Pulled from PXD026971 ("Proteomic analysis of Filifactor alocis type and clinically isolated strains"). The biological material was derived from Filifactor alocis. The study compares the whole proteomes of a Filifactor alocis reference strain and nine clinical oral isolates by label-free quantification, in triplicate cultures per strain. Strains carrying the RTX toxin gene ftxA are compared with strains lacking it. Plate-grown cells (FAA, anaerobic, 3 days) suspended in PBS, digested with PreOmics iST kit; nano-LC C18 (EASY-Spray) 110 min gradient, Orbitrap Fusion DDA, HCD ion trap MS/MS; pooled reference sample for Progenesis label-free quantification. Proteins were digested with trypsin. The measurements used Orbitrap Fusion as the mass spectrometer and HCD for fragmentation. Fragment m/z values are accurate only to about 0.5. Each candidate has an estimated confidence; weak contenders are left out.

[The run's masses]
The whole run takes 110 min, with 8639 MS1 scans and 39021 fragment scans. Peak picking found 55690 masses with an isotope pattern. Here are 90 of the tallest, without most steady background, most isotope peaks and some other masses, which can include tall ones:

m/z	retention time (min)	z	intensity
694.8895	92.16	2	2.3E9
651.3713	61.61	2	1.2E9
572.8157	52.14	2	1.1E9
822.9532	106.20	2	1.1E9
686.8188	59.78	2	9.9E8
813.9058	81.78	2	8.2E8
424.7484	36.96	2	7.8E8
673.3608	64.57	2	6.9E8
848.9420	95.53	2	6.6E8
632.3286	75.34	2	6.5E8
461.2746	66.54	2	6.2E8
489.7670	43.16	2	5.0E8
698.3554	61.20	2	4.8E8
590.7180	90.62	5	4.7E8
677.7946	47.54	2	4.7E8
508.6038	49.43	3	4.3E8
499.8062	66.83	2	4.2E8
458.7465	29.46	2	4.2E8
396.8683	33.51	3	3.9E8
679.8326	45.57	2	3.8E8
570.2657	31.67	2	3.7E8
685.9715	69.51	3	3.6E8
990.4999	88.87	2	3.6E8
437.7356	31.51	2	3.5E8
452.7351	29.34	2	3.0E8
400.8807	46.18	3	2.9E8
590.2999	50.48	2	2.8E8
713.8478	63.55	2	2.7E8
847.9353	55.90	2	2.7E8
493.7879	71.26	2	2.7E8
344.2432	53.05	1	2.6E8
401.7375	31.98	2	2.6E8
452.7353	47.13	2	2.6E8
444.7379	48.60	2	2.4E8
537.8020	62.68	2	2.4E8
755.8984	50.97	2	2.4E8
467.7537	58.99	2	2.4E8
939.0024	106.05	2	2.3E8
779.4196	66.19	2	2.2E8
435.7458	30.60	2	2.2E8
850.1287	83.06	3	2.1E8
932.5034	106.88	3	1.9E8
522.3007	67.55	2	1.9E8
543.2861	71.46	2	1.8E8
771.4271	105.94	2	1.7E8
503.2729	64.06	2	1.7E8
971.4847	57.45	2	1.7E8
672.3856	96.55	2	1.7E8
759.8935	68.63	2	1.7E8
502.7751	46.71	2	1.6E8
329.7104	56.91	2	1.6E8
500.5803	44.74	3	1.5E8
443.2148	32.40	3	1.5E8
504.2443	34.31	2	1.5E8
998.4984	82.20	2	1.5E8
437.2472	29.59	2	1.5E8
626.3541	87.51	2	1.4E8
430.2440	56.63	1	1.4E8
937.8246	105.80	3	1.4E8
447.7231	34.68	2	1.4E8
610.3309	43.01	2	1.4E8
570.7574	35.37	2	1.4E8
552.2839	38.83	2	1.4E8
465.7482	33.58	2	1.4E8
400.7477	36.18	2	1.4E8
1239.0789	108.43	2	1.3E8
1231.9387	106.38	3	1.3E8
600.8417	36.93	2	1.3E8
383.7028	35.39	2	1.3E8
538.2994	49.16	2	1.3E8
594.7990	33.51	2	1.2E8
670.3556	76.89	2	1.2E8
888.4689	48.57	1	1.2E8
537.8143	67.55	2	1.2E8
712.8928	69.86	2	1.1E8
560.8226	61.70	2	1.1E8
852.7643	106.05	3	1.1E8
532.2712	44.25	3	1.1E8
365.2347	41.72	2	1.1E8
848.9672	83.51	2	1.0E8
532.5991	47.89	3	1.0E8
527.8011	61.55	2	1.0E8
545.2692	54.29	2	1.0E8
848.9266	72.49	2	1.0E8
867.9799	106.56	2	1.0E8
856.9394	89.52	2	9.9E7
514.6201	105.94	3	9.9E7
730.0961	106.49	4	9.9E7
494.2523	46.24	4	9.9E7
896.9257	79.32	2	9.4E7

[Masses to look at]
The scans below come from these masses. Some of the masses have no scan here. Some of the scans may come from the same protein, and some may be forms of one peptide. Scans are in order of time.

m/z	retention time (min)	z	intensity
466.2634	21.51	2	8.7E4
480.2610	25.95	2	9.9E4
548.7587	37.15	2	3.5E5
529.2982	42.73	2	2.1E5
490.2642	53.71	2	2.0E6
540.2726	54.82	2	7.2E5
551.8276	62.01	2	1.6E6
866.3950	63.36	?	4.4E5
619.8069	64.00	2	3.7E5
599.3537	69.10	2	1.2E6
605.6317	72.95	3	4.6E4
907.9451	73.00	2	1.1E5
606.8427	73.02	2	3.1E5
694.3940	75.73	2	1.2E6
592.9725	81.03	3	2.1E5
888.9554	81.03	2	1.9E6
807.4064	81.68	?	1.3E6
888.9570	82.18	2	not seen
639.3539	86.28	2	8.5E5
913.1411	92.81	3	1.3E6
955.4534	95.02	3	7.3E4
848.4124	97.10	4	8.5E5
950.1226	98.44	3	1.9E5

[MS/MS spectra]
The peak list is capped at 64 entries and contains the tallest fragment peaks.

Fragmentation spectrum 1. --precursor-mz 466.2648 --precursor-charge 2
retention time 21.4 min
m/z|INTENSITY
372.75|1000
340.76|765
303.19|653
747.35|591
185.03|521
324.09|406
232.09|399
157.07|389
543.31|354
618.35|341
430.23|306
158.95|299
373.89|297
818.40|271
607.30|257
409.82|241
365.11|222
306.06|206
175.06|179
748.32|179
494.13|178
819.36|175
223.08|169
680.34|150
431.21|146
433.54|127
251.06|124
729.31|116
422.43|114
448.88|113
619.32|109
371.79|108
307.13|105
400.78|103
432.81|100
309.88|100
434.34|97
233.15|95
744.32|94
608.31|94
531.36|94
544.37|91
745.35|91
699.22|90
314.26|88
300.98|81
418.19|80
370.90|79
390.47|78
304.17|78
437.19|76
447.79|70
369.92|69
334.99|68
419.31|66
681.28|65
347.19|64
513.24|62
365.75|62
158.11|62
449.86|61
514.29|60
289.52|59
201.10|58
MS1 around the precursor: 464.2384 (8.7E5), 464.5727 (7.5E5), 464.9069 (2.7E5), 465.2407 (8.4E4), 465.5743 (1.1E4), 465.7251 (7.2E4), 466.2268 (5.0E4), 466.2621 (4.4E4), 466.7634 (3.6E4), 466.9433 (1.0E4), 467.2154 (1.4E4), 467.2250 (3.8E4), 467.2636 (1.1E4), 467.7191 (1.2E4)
Explained peaks: y1 at 175.06 | y2 at 303.19 | y3 at 418.19 | y4 at 531.36 | y5 at 618.35 | y5^2 at 309.88 | y6 at 747.35 | y7 at 818.40 | y7^2 at 409.82 | b2 at 185.03 | b3 at 314.26 | y4-H2O at 513.24 | a2 at 157.07 | y5 M+1 at 619.32 | y6 M+1 at 748.32 | y7 M+1 at 819.36
Leading candidate: LAESLDKR
P(correct): 99%

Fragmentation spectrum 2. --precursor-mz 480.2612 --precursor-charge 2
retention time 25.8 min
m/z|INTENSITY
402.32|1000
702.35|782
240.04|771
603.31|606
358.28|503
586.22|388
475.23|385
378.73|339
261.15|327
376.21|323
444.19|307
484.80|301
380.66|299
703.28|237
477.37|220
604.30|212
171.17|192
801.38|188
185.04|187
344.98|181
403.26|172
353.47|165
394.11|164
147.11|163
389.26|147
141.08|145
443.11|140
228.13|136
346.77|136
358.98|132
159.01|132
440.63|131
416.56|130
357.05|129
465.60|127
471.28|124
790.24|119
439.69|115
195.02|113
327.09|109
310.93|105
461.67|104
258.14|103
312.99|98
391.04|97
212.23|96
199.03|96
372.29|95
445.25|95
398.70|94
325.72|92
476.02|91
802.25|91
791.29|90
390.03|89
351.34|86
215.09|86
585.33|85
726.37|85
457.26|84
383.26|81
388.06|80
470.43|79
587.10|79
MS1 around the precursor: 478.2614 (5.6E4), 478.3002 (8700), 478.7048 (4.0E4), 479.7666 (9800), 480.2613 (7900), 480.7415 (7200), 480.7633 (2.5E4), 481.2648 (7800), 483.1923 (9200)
Explained peaks: y1 at 147.11 | y2 at 261.15 | y3 at 376.21 | y4 at 475.23 | y5 at 603.31 | y6 at 702.35 | y7 at 801.38 | b2 at 159.01 | b3 at 258.14 | y5-H2O at 585.33 | b2-H2O at 141.08 | b3-H2O at 240.04 | y4-H2O or a5 at 457.26 | p-H2O^2 at 471.28 | y5 M+1 at 604.30 | y6 M+1 at 703.28 | y7 M+1 at 802.25
Leading candidate: GTVVQVDNK
P(correct): 99%

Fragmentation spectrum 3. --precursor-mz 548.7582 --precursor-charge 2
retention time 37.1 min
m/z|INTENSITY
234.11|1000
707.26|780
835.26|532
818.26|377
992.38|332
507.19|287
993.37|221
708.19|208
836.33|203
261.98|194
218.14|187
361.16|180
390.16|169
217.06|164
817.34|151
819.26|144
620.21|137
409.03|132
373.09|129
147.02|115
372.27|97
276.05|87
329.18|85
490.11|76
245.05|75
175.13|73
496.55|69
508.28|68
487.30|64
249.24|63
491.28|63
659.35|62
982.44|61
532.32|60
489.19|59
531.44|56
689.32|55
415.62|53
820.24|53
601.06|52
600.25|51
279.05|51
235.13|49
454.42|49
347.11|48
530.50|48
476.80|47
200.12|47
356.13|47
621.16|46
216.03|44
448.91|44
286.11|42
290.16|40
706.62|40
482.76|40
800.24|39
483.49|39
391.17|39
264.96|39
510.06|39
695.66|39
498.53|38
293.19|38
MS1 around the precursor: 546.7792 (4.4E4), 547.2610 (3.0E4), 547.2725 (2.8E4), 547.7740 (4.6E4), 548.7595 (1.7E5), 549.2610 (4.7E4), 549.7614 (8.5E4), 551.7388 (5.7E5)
Explained peaks: y1 at 147.02 | y2 at 218.14 | y3 at 347.11 | y4 at 507.19 | y5 at 620.21 | y6 at 707.26 | y7 at 835.26 | y8 at 982.44 | b2 at 261.98 | b3 at 390.16 | y2-H2O at 200.12 | y3-H2O at 329.18 | y4-H2O at 489.19 | y4-NH3 at 490.11 | y6-H2O at 689.32 | y7-H2O at 817.34 | y7-NH3 at 818.26 | b2-NH3 at 245.05 | b3-NH3 at 373.09 | a2 at 234.11 | b3 M+1 at 391.17 | y4 M+1 at 508.28 | y5 M+1 at 621.16 | y6 M+1 at 708.19 | y7-NH3 M+1 at 819.26 | y7 M+1 at 836.33
Leading candidate: NFQSIC[Carbamidomethyl]EAK
P(correct): 99%

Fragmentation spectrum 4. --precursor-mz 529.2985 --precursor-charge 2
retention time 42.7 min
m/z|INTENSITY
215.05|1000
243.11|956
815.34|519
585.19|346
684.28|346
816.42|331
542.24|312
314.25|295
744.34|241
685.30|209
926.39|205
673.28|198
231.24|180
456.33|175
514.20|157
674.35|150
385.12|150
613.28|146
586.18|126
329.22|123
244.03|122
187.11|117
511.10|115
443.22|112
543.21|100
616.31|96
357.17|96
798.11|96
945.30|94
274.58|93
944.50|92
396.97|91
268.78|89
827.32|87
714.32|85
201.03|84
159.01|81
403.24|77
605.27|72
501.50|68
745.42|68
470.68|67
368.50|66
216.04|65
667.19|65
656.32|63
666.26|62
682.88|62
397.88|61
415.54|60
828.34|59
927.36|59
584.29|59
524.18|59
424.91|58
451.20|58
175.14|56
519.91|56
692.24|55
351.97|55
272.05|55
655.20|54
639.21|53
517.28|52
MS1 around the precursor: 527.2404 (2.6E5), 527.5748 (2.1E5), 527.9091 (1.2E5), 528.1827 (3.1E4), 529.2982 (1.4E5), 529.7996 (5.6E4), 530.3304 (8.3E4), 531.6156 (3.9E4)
Explained peaks: y2 at 231.24 | y6 at 616.31 | y7 at 673.28 | y8 at 744.34 | y9 at 815.34 | y10 at 944.50 | b2 at 243.11 | b4 at 385.12 | b9 at 827.32 | b10 at 926.39 | y5-NH3 at 542.24 | y7-NH3 at 656.32 | a2 at 215.05 | a4 at 357.17 | b7^2 or b3 at 314.25 | y5-NH3 M+1 at 543.21 | y8 M+1 at 745.42 | y9 M+1 at 816.42 | b9 M+1 at 828.34
Leading candidate: IEAAGGKAEVI
P(correct): 99%

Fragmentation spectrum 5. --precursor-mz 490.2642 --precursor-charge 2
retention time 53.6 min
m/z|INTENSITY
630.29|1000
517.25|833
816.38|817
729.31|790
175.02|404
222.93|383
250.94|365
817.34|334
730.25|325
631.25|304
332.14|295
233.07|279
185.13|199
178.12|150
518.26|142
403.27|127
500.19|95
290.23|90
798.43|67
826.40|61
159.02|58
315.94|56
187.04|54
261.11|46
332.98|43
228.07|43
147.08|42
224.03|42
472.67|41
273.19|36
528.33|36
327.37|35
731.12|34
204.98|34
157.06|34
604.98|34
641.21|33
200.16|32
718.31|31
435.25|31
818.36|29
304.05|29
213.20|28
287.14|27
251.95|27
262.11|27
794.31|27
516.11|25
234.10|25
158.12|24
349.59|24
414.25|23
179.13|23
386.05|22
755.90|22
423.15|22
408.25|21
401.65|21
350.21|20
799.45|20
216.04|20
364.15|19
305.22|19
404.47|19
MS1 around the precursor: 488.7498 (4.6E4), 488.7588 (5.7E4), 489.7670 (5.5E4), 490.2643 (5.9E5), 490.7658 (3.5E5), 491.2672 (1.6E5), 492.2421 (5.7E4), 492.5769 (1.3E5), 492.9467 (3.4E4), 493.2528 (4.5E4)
Explained peaks: y1 at 175.02 | y2 at 290.23 | y3 at 403.27 | y4 at 517.25 | y5 at 630.29 | y6 at 729.31 | y7 at 816.38 | b2 at 250.94 | b3 at 350.21 | y1-H2O at 157.06 | y4-NH3 at 500.19 | y7-H2O at 798.43 | b2-H2O at 233.07 | b3-H2O at 332.14 | a2 at 222.93 | y4 M+1 at 518.26 | y5 M+1 at 631.25 | y6 M+1 at 730.25 | y7 M+1 at 817.34
Leading candidate: YSVINIDR
P(correct): 99%

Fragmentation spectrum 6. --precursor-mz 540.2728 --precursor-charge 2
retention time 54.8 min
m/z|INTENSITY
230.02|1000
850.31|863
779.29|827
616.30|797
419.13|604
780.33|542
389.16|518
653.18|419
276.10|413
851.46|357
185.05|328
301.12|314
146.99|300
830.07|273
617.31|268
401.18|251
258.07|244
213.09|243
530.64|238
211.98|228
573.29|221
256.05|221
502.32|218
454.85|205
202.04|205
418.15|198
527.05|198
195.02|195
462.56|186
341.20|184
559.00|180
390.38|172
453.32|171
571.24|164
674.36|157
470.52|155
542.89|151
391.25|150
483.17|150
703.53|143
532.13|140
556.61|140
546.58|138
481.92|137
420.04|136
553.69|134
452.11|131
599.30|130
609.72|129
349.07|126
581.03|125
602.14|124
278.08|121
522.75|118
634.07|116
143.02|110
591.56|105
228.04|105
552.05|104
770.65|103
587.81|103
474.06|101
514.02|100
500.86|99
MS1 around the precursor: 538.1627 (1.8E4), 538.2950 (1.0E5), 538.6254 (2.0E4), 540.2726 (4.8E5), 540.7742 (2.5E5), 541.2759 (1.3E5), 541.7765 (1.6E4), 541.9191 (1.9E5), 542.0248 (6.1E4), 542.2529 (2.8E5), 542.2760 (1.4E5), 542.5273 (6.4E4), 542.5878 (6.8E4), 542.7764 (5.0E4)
Explained peaks: y1 at 146.99 | y2 at 276.10 | y3 at 389.16 | y4 at 502.32 | y5 at 616.30 | y6 at 779.29 | y7 at 850.31 | b2 at 230.02 | b3 at 301.12 | y2-H2O at 258.07 | b2-H2O at 211.98 | b2-NH3 at 213.09 | a2 at 202.04 | y5 M+1 at 617.31 | y6 M+1 at 780.33 | y7 M+1 at 851.46
Leading candidate: DNAYNLIEK
P(correct): 99%

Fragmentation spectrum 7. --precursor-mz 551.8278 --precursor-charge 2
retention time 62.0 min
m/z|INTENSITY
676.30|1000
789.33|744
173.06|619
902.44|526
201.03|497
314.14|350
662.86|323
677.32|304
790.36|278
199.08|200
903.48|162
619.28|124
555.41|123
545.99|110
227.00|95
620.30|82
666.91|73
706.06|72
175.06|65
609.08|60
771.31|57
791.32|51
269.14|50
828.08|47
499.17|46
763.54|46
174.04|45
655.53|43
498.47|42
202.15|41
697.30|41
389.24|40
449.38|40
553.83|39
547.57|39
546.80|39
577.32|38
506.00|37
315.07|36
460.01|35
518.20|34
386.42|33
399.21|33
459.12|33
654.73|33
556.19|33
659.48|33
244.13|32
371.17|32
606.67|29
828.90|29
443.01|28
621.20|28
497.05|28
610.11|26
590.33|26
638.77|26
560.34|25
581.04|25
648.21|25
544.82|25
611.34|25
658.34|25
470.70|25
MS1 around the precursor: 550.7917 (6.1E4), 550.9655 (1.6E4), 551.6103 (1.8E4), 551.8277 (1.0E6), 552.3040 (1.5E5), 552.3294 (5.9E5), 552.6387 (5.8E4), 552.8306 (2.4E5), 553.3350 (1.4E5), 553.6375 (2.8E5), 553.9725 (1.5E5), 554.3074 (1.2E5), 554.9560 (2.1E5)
Explained peaks: y1 at 175.06 | y3 at 389.24 | y4 at 518.20 | y5 at 619.28 | y6 at 676.30 | y7 at 789.33 | y8 at 902.44 | b2 at 201.03 | b3 at 314.14 | y3-H2O at 371.17 | y6-H2O at 658.34 | y7-H2O at 771.31 | a2 at 173.06 | a4 at 399.21 | y6 M+1 at 677.32 | y7 M+1 at 790.36 | y8 M+1 at 903.48
Leading candidate: SIIIGTETLR
P(correct): 99%

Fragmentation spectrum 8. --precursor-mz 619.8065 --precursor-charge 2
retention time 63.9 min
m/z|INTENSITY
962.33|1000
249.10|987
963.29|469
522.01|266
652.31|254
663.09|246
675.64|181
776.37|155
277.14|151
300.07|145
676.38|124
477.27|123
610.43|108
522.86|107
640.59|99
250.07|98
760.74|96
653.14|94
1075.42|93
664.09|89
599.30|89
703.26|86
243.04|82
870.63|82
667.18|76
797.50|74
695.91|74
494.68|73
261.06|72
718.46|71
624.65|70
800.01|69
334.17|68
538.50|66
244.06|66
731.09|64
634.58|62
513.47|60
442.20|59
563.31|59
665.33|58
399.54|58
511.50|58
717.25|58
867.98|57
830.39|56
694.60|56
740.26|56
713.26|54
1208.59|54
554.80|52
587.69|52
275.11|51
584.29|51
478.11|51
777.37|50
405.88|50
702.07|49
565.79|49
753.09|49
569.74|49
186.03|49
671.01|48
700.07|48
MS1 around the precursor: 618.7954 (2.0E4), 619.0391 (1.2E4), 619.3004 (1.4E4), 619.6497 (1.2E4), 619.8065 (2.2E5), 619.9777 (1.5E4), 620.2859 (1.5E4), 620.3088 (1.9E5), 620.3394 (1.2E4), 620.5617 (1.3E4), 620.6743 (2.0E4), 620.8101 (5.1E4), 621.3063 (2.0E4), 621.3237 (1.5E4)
Explained peaks: y2 at 261.06 | y4 at 477.27 | y5 at 663.09 | y6 at 776.37 | y8 at 962.33 | b2 at 277.14 | b3 at 334.17 | y2-H2O at 243.04 | a2 at 249.10 | y9 or b9-NH3 at 1075.42 | y4 M+1 at 478.11 | y5 M+1 at 664.09 | y6 M+1 at 777.37 | y8 M+1 at 963.29
Leading candidate: YIGELWSENK
P(correct): 99%

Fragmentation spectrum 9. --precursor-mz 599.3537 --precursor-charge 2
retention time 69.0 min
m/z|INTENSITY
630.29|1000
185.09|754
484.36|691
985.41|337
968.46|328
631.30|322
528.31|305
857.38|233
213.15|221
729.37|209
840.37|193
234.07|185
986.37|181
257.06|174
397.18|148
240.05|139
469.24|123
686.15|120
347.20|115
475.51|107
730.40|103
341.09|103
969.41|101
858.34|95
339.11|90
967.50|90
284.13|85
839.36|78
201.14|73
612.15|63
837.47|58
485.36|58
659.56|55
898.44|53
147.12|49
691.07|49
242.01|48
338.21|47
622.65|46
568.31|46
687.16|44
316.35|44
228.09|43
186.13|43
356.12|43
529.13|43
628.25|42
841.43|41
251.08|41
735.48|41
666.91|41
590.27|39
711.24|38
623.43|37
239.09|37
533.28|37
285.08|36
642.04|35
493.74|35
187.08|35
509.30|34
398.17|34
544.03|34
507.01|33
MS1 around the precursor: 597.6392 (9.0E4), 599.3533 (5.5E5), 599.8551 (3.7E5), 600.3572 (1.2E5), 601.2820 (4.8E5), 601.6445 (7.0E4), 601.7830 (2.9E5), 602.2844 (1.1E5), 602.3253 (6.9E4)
Explained peaks: y1 at 147.12 | y2 at 234.07 | y3 at 347.20 | y4 at 533.28 | y5 at 630.29 | y6 at 729.37 | y7 at 857.38 | y8 at 985.41 | b2 at 213.15 | b3 at 341.09 | b4 at 469.24 | b5 at 568.31 | y7-H2O at 839.36 | y7-NH3 at 840.37 | y8-H2O at 967.50 | y8-NH3 at 968.46 | y8-H2O^2 at 484.36 | a2 at 185.09 | p-H2O^2 at 590.27 | y5 M+1 at 631.30 | y6 M+1 at 730.40 | y7-NH3 M+1 at 841.43 | y7 M+1 at 858.34 | y8-NH3 M+1 at 969.41 | y8 M+1 at 986.37
Leading candidate: VIQQVPWLSK
P(correct): 99%

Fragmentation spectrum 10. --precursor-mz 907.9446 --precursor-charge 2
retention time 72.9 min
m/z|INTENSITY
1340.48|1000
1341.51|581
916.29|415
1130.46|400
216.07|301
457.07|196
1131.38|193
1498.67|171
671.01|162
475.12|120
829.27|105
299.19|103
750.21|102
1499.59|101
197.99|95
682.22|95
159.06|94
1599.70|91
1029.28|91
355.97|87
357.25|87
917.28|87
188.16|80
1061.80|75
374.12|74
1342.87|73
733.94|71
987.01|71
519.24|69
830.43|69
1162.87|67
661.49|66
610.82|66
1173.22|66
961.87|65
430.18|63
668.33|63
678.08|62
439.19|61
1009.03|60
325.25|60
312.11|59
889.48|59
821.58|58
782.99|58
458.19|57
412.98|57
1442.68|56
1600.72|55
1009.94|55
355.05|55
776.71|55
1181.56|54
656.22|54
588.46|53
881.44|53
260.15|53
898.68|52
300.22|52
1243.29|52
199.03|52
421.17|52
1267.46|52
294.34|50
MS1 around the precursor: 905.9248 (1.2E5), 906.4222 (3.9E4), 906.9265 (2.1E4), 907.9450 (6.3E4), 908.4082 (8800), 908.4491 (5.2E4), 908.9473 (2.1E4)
Explained peaks: y4 at 519.24 | y5 at 682.22 | y6 at 829.27 | y7 at 916.29 | y8 at 1029.28 | y9 at 1130.46 | y11 at 1340.48 | y11^2 at 671.01 | y13 at 1498.67 | y13^2 at 750.21 | y14 at 1599.70 | b2 at 216.07 | b5 at 475.12 | b2-H2O at 197.99 | b3-H2O at 299.19 | b4-H2O at 355.97 | b5-H2O at 457.07 | b7-NH3 at 668.33 | b9-H2O at 881.44 | a2 at 188.16 | y6 M+1 at 830.43 | y7 M+1 at 917.28 | y9 M+1 at 1131.38 | y11 M+1 at 1341.51 | y13 M+1 at 1499.59 | y14 M+1 at 1600.72
Leading candidate: NTTGTPITISFYQEDK
P(correct): 99%

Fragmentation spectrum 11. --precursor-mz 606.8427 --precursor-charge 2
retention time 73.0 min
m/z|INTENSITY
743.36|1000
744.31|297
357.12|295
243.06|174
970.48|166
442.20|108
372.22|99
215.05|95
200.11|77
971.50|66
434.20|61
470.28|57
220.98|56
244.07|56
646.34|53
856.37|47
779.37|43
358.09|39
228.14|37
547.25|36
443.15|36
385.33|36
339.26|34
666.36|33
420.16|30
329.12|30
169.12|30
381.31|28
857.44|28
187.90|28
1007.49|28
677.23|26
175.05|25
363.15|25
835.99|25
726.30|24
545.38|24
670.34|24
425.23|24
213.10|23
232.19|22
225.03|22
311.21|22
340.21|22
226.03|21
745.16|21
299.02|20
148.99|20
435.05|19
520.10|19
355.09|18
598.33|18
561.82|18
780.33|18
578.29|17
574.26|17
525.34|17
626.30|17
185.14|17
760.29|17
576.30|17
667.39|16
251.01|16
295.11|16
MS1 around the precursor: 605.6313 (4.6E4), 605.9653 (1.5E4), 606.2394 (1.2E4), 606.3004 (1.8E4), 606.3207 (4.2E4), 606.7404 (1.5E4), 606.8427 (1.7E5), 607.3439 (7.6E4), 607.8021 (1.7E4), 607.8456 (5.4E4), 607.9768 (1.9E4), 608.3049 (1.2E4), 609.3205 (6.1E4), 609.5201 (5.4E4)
Explained peaks: y1 at 175.05 | y2 at 232.19 | y3 at 363.15 | y4 at 434.20 | y5 at 547.25 | y6 at 646.34 | y7 at 743.36 | y7^2 at 372.22 | y8 at 856.37 | y9 at 970.48 | b2 at 243.06 | b3 at 357.12 | b4 at 470.28 | b6 at 666.36 | b7 at 779.37 | y7-NH3 at 726.30 | b2-H2O at 225.03 | b3-H2O at 339.26 | a3 at 329.12 | a4 at 442.20 | a2 or y2-NH3 at 215.05 | b3 M+1 at 358.09 | y4 M+1 at 435.05 | b6 M+1 at 667.39 | y7 M+1 at 744.31 | b7 M+1 at 780.33 | y8 M+1 at 857.44 | y9 M+1 at 971.50
Leading candidate: LENLPVIAMGR
P(correct): 99%

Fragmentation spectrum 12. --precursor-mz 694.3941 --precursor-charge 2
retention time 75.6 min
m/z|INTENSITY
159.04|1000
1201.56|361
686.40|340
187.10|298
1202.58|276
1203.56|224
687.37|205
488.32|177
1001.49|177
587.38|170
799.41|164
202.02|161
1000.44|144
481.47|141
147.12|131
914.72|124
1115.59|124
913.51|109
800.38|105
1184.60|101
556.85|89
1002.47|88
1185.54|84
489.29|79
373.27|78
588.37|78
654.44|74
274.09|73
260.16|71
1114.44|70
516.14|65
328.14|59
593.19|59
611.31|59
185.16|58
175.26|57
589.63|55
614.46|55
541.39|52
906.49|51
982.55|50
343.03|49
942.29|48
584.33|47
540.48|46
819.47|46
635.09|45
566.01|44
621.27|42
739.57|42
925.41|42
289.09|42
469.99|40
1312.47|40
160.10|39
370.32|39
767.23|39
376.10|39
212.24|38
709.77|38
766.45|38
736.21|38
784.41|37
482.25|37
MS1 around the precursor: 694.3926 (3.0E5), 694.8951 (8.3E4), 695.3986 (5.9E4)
Explained peaks: y1 at 147.12 | y2 at 260.16 | y3 at 373.27 | y4 at 488.32 | y5 at 587.38 | y6 at 686.40 | y7 at 799.41 | y8 at 913.51 | y9 at 1000.44 | y11 at 1201.56 | b2 at 187.10 | b3 at 274.09 | y9-H2O at 982.55 | y11-NH3 at 1184.60 | b8-NH3 at 784.41 | a2 at 159.04 | y4 M+1 at 489.29 | y5 M+1 at 588.37 | y7 M+1 at 800.38 | y11-NH3 M+1 at 1185.54 | y11 M+1 at 1202.58
Leading candidate: SVSNSNIVVDLIK
P(correct): 99%

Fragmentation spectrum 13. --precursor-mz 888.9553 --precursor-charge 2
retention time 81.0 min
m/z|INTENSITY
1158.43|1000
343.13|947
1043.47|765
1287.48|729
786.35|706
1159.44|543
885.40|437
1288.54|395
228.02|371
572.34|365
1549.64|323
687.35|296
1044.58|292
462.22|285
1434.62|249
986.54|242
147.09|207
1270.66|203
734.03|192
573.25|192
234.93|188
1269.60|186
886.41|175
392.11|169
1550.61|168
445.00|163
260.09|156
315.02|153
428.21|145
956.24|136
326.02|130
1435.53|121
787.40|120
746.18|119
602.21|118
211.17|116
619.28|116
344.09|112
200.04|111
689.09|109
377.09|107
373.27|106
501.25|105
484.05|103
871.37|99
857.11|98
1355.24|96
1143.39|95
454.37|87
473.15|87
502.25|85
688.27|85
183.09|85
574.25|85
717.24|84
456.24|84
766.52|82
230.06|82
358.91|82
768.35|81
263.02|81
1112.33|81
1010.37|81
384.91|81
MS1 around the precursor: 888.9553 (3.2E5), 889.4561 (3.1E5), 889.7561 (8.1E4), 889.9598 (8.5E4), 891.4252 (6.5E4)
Explained peaks: y1 at 147.09 | y2 at 260.09 | y3 at 373.27 | y4 at 501.25 | y5 at 572.34 | y6 at 687.35 | y7 at 786.35 | y8 at 885.40 | y9 at 986.54 | y10 at 1043.47 | y11 at 1158.43 | y12 at 1287.48 | y13 at 1434.62 | y14 at 1549.64 | b2 at 228.02 | b3 at 343.13 | b5 at 619.28 | b6 at 734.03 | y7-H2O at 768.35 | y12-H2O at 1269.60 | b2-NH3 at 211.17 | b3-NH3 at 326.02 | b4-NH3 at 473.15 | b5-NH3 at 602.21 | b6-NH3 at 717.24 | a2 at 200.04 | a3 at 315.02 | a4 at 462.22 | y6 M+1 at 688.27 | y7 M+1 at 787.40 | y8 M+1 at 886.41 | y10 M+1 at 1044.58 | y11 M+1 at 1159.44 | y12 M+1 at 1288.54 | y13 M+1 at 1435.53 | y14 M+1 at 1550.61
Leading candidate: LNDFEDGTVVDAQLLK
P(correct): 99%

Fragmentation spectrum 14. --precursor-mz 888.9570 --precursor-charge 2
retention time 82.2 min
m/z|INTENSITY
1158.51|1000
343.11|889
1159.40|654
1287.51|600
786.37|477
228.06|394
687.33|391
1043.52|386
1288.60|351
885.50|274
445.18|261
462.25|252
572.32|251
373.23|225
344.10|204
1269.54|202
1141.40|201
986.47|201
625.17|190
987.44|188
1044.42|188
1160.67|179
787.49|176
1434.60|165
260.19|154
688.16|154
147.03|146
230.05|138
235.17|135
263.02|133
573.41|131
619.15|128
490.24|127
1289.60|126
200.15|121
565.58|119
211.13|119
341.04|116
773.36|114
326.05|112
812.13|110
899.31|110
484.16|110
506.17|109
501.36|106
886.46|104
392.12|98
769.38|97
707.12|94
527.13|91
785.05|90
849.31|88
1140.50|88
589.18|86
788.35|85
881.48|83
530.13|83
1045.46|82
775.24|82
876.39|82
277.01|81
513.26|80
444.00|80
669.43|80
Same precursor as scan 13. Recurring here: scan 13's y6, y7, y8, y9, y10, y11, y12 and y13.
Explained peaks: y1 at 147.03 | y2 at 260.19 | y3 at 373.23 | y4 at 501.36 | y5 at 572.32 | y6 at 687.33 | y7 at 786.37 | y8 at 885.50 | y9 at 986.47 | y10 at 1043.52 | y11 at 1158.51 | y12 at 1287.51 | y13 at 1434.60 | y14^2 at 775.24 | b2 at 228.06 | b3 at 343.11 | b4 at 490.24 | b5 at 619.15 | y7-NH3 at 769.38 | b2-NH3 at 211.13 | b3-NH3 at 326.05 | a2 at 200.15 | a4 at 462.25 | y6 M+1 at 688.16 | y7 M+1 at 787.49 | y8 M+1 at 886.46 | y10 M+1 at 1044.42 | y11 M+1 at 1159.40 | y12 M+1 at 1288.60
Leading candidate: LNDFEDGTVVDAQLLK
P(correct): 99%

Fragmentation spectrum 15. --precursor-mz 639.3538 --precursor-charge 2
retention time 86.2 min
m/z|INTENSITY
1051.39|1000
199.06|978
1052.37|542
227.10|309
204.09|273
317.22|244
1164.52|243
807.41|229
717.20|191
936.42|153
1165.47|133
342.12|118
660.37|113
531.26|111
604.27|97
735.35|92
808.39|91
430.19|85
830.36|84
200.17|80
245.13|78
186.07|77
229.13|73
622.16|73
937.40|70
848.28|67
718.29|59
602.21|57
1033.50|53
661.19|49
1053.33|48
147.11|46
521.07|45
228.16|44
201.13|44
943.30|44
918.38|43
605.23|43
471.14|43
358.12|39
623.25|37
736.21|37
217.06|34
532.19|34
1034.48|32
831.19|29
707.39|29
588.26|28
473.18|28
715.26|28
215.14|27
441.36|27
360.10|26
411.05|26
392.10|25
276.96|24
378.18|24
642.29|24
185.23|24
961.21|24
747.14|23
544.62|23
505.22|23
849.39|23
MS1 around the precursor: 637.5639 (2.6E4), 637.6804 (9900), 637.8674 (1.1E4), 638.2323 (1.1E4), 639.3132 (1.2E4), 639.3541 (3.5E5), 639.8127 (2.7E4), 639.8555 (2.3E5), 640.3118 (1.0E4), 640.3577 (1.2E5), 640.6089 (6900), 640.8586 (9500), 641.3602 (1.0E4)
Explained peaks: y1 at 147.11 | y2 at 204.09 | y3 at 317.22 | y4 at 430.19 | y5 at 531.26 | y6 at 660.37 | y7 at 807.41 | y8 at 936.42 | y9 at 1051.39 | y10 at 1164.52 | b2 at 227.10 | b3 at 342.12 | b4 at 471.14 | b6 at 747.14 | b7 at 848.28 | y2-H2O at 186.07 | y6-H2O at 642.29 | y8-H2O at 918.38 | y9-H2O at 1033.50 | b7-H2O at 830.36 | a2 at 199.06 | y5 M+1 at 532.19 | y6 M+1 at 661.19 | y7 M+1 at 808.39 | b7-H2O M+1 at 831.19 | b7 M+1 at 849.39 | y8 M+1 at 937.40 | y9 M+1 at 1052.37 | y10 M+1 at 1165.47
Leading candidate: ILDEFETIIGK
P(correct): 99%

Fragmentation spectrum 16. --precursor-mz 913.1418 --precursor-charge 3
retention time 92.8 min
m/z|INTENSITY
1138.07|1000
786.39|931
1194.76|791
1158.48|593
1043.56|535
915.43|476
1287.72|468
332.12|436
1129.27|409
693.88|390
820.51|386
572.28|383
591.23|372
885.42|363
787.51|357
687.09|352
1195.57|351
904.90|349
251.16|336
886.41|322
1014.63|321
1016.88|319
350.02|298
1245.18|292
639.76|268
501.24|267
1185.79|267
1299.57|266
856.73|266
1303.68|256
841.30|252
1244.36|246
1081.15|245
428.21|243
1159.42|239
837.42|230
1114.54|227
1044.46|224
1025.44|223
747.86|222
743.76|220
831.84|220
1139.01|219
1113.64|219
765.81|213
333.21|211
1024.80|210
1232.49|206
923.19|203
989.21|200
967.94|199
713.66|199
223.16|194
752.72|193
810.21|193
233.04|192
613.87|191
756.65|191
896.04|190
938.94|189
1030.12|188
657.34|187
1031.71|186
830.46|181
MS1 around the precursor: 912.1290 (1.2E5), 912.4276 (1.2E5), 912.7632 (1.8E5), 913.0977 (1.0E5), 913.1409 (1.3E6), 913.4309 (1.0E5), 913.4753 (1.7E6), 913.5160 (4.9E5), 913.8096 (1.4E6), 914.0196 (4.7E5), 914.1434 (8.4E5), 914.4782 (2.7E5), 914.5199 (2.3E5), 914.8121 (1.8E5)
Relative to scan 14, the neutral mass is about 960.50 Da heavier. The peaks in common include that scan's y4, y5, y6, y7, y8, y10 and y11. Shifted by that mass: that scan's b3 to 1303.68 (b11 here).
Explained peaks: y4 at 501.24 | y5 at 572.28 | y6 at 687.09 | y7 at 786.39 | y8 at 885.42 | y10 at 1043.56 | y11 at 1158.48 | y18^2 at 1024.80 | y19^2 at 1081.15 | y20^2 at 1138.07 | y21^2 at 1194.76 | y22^2 at 1244.36 | b3 at 350.02 | b11 at 1303.68 | b2-H2O at 233.04 | b3-H2O at 332.12 | b2 or y4^2 at 251.16 | y23^2 or y12 at 1287.72 | y7 M+1 at 787.51 | y10 M+1 at 1044.46 | y11 M+1 at 1159.42
Leading candidate: YSVINIDRLNDFEDGTVVDAQLLK
P(correct): 99%

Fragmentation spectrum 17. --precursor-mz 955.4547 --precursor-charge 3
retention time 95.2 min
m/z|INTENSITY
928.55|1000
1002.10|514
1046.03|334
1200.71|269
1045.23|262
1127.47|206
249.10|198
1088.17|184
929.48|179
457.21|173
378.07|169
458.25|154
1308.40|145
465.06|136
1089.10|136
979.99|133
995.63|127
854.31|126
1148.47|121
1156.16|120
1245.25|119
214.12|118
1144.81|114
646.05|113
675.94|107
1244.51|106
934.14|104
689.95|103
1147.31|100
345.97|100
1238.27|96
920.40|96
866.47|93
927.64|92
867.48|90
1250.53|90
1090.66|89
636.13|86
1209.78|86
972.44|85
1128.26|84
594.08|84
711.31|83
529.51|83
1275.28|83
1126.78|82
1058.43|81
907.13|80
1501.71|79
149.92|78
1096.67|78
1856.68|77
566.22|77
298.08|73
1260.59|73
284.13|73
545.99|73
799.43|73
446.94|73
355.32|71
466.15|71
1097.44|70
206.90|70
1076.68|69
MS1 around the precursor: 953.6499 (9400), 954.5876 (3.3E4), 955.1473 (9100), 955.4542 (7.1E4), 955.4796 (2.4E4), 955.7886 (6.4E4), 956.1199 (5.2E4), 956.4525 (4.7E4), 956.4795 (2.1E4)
Explained peaks: y8 at 854.31 | y10 at 1090.66 | y10^2 at 545.99 | y11 at 1147.31 | y12 at 1260.59 | y14 at 1501.71 | y18^2 at 928.55 | y19^2 at 1002.10 | y20^2 at 1045.23 | y21^2 at 1127.47 | y22^2 at 1200.71 | y23^2 at 1244.51 | y24^2 at 1308.40 | b2 at 249.10 | b3 at 378.07 | b4 at 465.06 | b4-H2O at 446.94 | b5-H2O at 594.08 | b23-H2O^2 at 1250.53
Leading candidate: TM[Oxidation]ESFYSFPEGAIQLGHVFGDTSLSK
P(correct): 90%

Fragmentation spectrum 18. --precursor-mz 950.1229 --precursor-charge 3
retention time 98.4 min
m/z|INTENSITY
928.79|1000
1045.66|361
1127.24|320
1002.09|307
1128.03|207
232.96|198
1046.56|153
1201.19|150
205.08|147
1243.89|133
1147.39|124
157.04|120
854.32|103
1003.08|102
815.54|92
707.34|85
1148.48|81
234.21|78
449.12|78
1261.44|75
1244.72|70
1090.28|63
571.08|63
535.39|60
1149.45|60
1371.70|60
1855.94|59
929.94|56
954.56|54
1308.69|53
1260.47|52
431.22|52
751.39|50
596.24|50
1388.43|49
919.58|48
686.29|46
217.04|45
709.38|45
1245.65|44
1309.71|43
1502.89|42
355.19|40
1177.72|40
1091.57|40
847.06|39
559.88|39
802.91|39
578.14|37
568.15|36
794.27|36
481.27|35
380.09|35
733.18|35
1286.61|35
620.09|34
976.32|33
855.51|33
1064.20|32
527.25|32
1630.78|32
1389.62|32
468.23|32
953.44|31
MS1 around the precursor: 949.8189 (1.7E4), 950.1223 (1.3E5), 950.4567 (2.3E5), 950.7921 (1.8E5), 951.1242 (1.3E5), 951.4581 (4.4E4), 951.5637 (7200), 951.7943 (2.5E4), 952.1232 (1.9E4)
Against scan 17, this peptide measures about 16.00 Da lighter. The peaks in common include that scan's y8, y11, y12, y18^2, y19^2, y20^2 and y21^2. Moved by the same mass: that scan's b2 to 232.96, b4 to 449.12.
Explained peaks: y5 at 535.39 | y7 at 707.34 | y8 at 854.32 | y9 at 953.44 | y11 at 1147.39 | y12 at 1260.47 | y13 at 1388.43 | y14^2 at 751.39 | y16^2 at 815.54 | y18 at 1855.94 | y18^2 at 928.79 | y19^2 at 1002.09 | y20^2 at 1045.66 | y21^2 at 1127.24 | y23^2 at 1243.89 | b2 at 232.96 | b4 at 449.12 | b5 at 596.24 | y2-NH3 at 217.04 | y18-H2O^2 at 919.58 | b5-H2O at 578.14 | a2 at 205.08 | a5 at 568.15 | y8 M+1 at 855.51 | y11 M+1 at 1148.48 | y13 M+1 at 1389.62
Leading candidate: TMESFYSFPEGAIQLGHVFGDTSLSK
P(correct): 99%

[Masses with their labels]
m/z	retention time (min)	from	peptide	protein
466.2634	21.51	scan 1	LAESLDKR	Ppx/GppA phosphatase family protein (D6GSN5)
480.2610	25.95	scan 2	GTVVQVDNK	Uncharacterized protein (D6GSR0)
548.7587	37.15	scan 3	NFQSIC[Carbamidomethyl]EAK	Ppx/GppA phosphatase family protein (D6GSN5)
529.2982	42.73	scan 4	IEAAGGKAEVI	rplO
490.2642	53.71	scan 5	YSVINIDR	rplO
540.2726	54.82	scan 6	DNAYNLIEK	Ppx/GppA phosphatase family protein (D6GSN5)
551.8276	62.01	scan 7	SIIIGTETLR	Ppx/GppA phosphatase family protein (D6GSN5)
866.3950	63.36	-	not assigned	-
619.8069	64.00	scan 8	YIGELWSENK	Uncharacterized protein (D6GSR0)
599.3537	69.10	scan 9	VIQQVPWLSK	Ppx/GppA phosphatase family protein (D6GSN5)
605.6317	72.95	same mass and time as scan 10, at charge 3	NTTGTPITISFYQEDK	Uncharacterized protein (D6GSR0)
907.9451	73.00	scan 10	NTTGTPITISFYQEDK	Uncharacterized protein (D6GSR0)
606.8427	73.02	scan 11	LENLPVIAMGR	Ppx/GppA phosphatase family protein (D6GSN5)
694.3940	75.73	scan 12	SVSNSNIVVDLIK	Ppx/GppA phosphatase family protein (D6GSN5)
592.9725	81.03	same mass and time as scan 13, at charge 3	LNDFEDGTVVDAQLLK	rplO
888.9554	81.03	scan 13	LNDFEDGTVVDAQLLK	rplO
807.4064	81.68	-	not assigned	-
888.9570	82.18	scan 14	LNDFEDGTVVDAQLLK	rplO
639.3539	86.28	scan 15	ILDEFETIIGK	Ppx/GppA phosphatase family protein (D6GSN5)
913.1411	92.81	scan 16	YSVINIDRLNDFEDGTVVDAQLLK	rplO
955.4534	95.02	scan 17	TM[Oxidation]ESFYSFPEGAIQLGHVFGDTSLSK	Ppx/GppA phosphatase family protein (D6GSN5)
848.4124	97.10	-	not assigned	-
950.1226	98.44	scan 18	TMESFYSFPEGAIQLGHVFGDTSLSK	Ppx/GppA phosphatase family protein (D6GSN5)

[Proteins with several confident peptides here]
- Scans 1, 3, 6, 7, 9, 11, 12, 15, 17 and 18: 9 peptides of Ppx/GppA phosphatase family protein (HMPREF0389_00593, D6GSN5). These scans cover residues 24-32, 63-71, 76-98, 149-174, 188-208, 445-452 and 489-499 of its 504 residues.
- Scans 2, 8 and 10: 3 peptides of Uncharacterized protein (HMPREF0389_01147, D6GSR0). These scans cover residues 57-65, 91-106 and 160-169 of its 169 residues.
- Scans 4, 5, 13, 14 and 16: 4 peptides of Large ribosomal subunit protein uL15 (rplO, D6GQ53). These scans cover residues 76-99 and 139-149 of its 149 residues.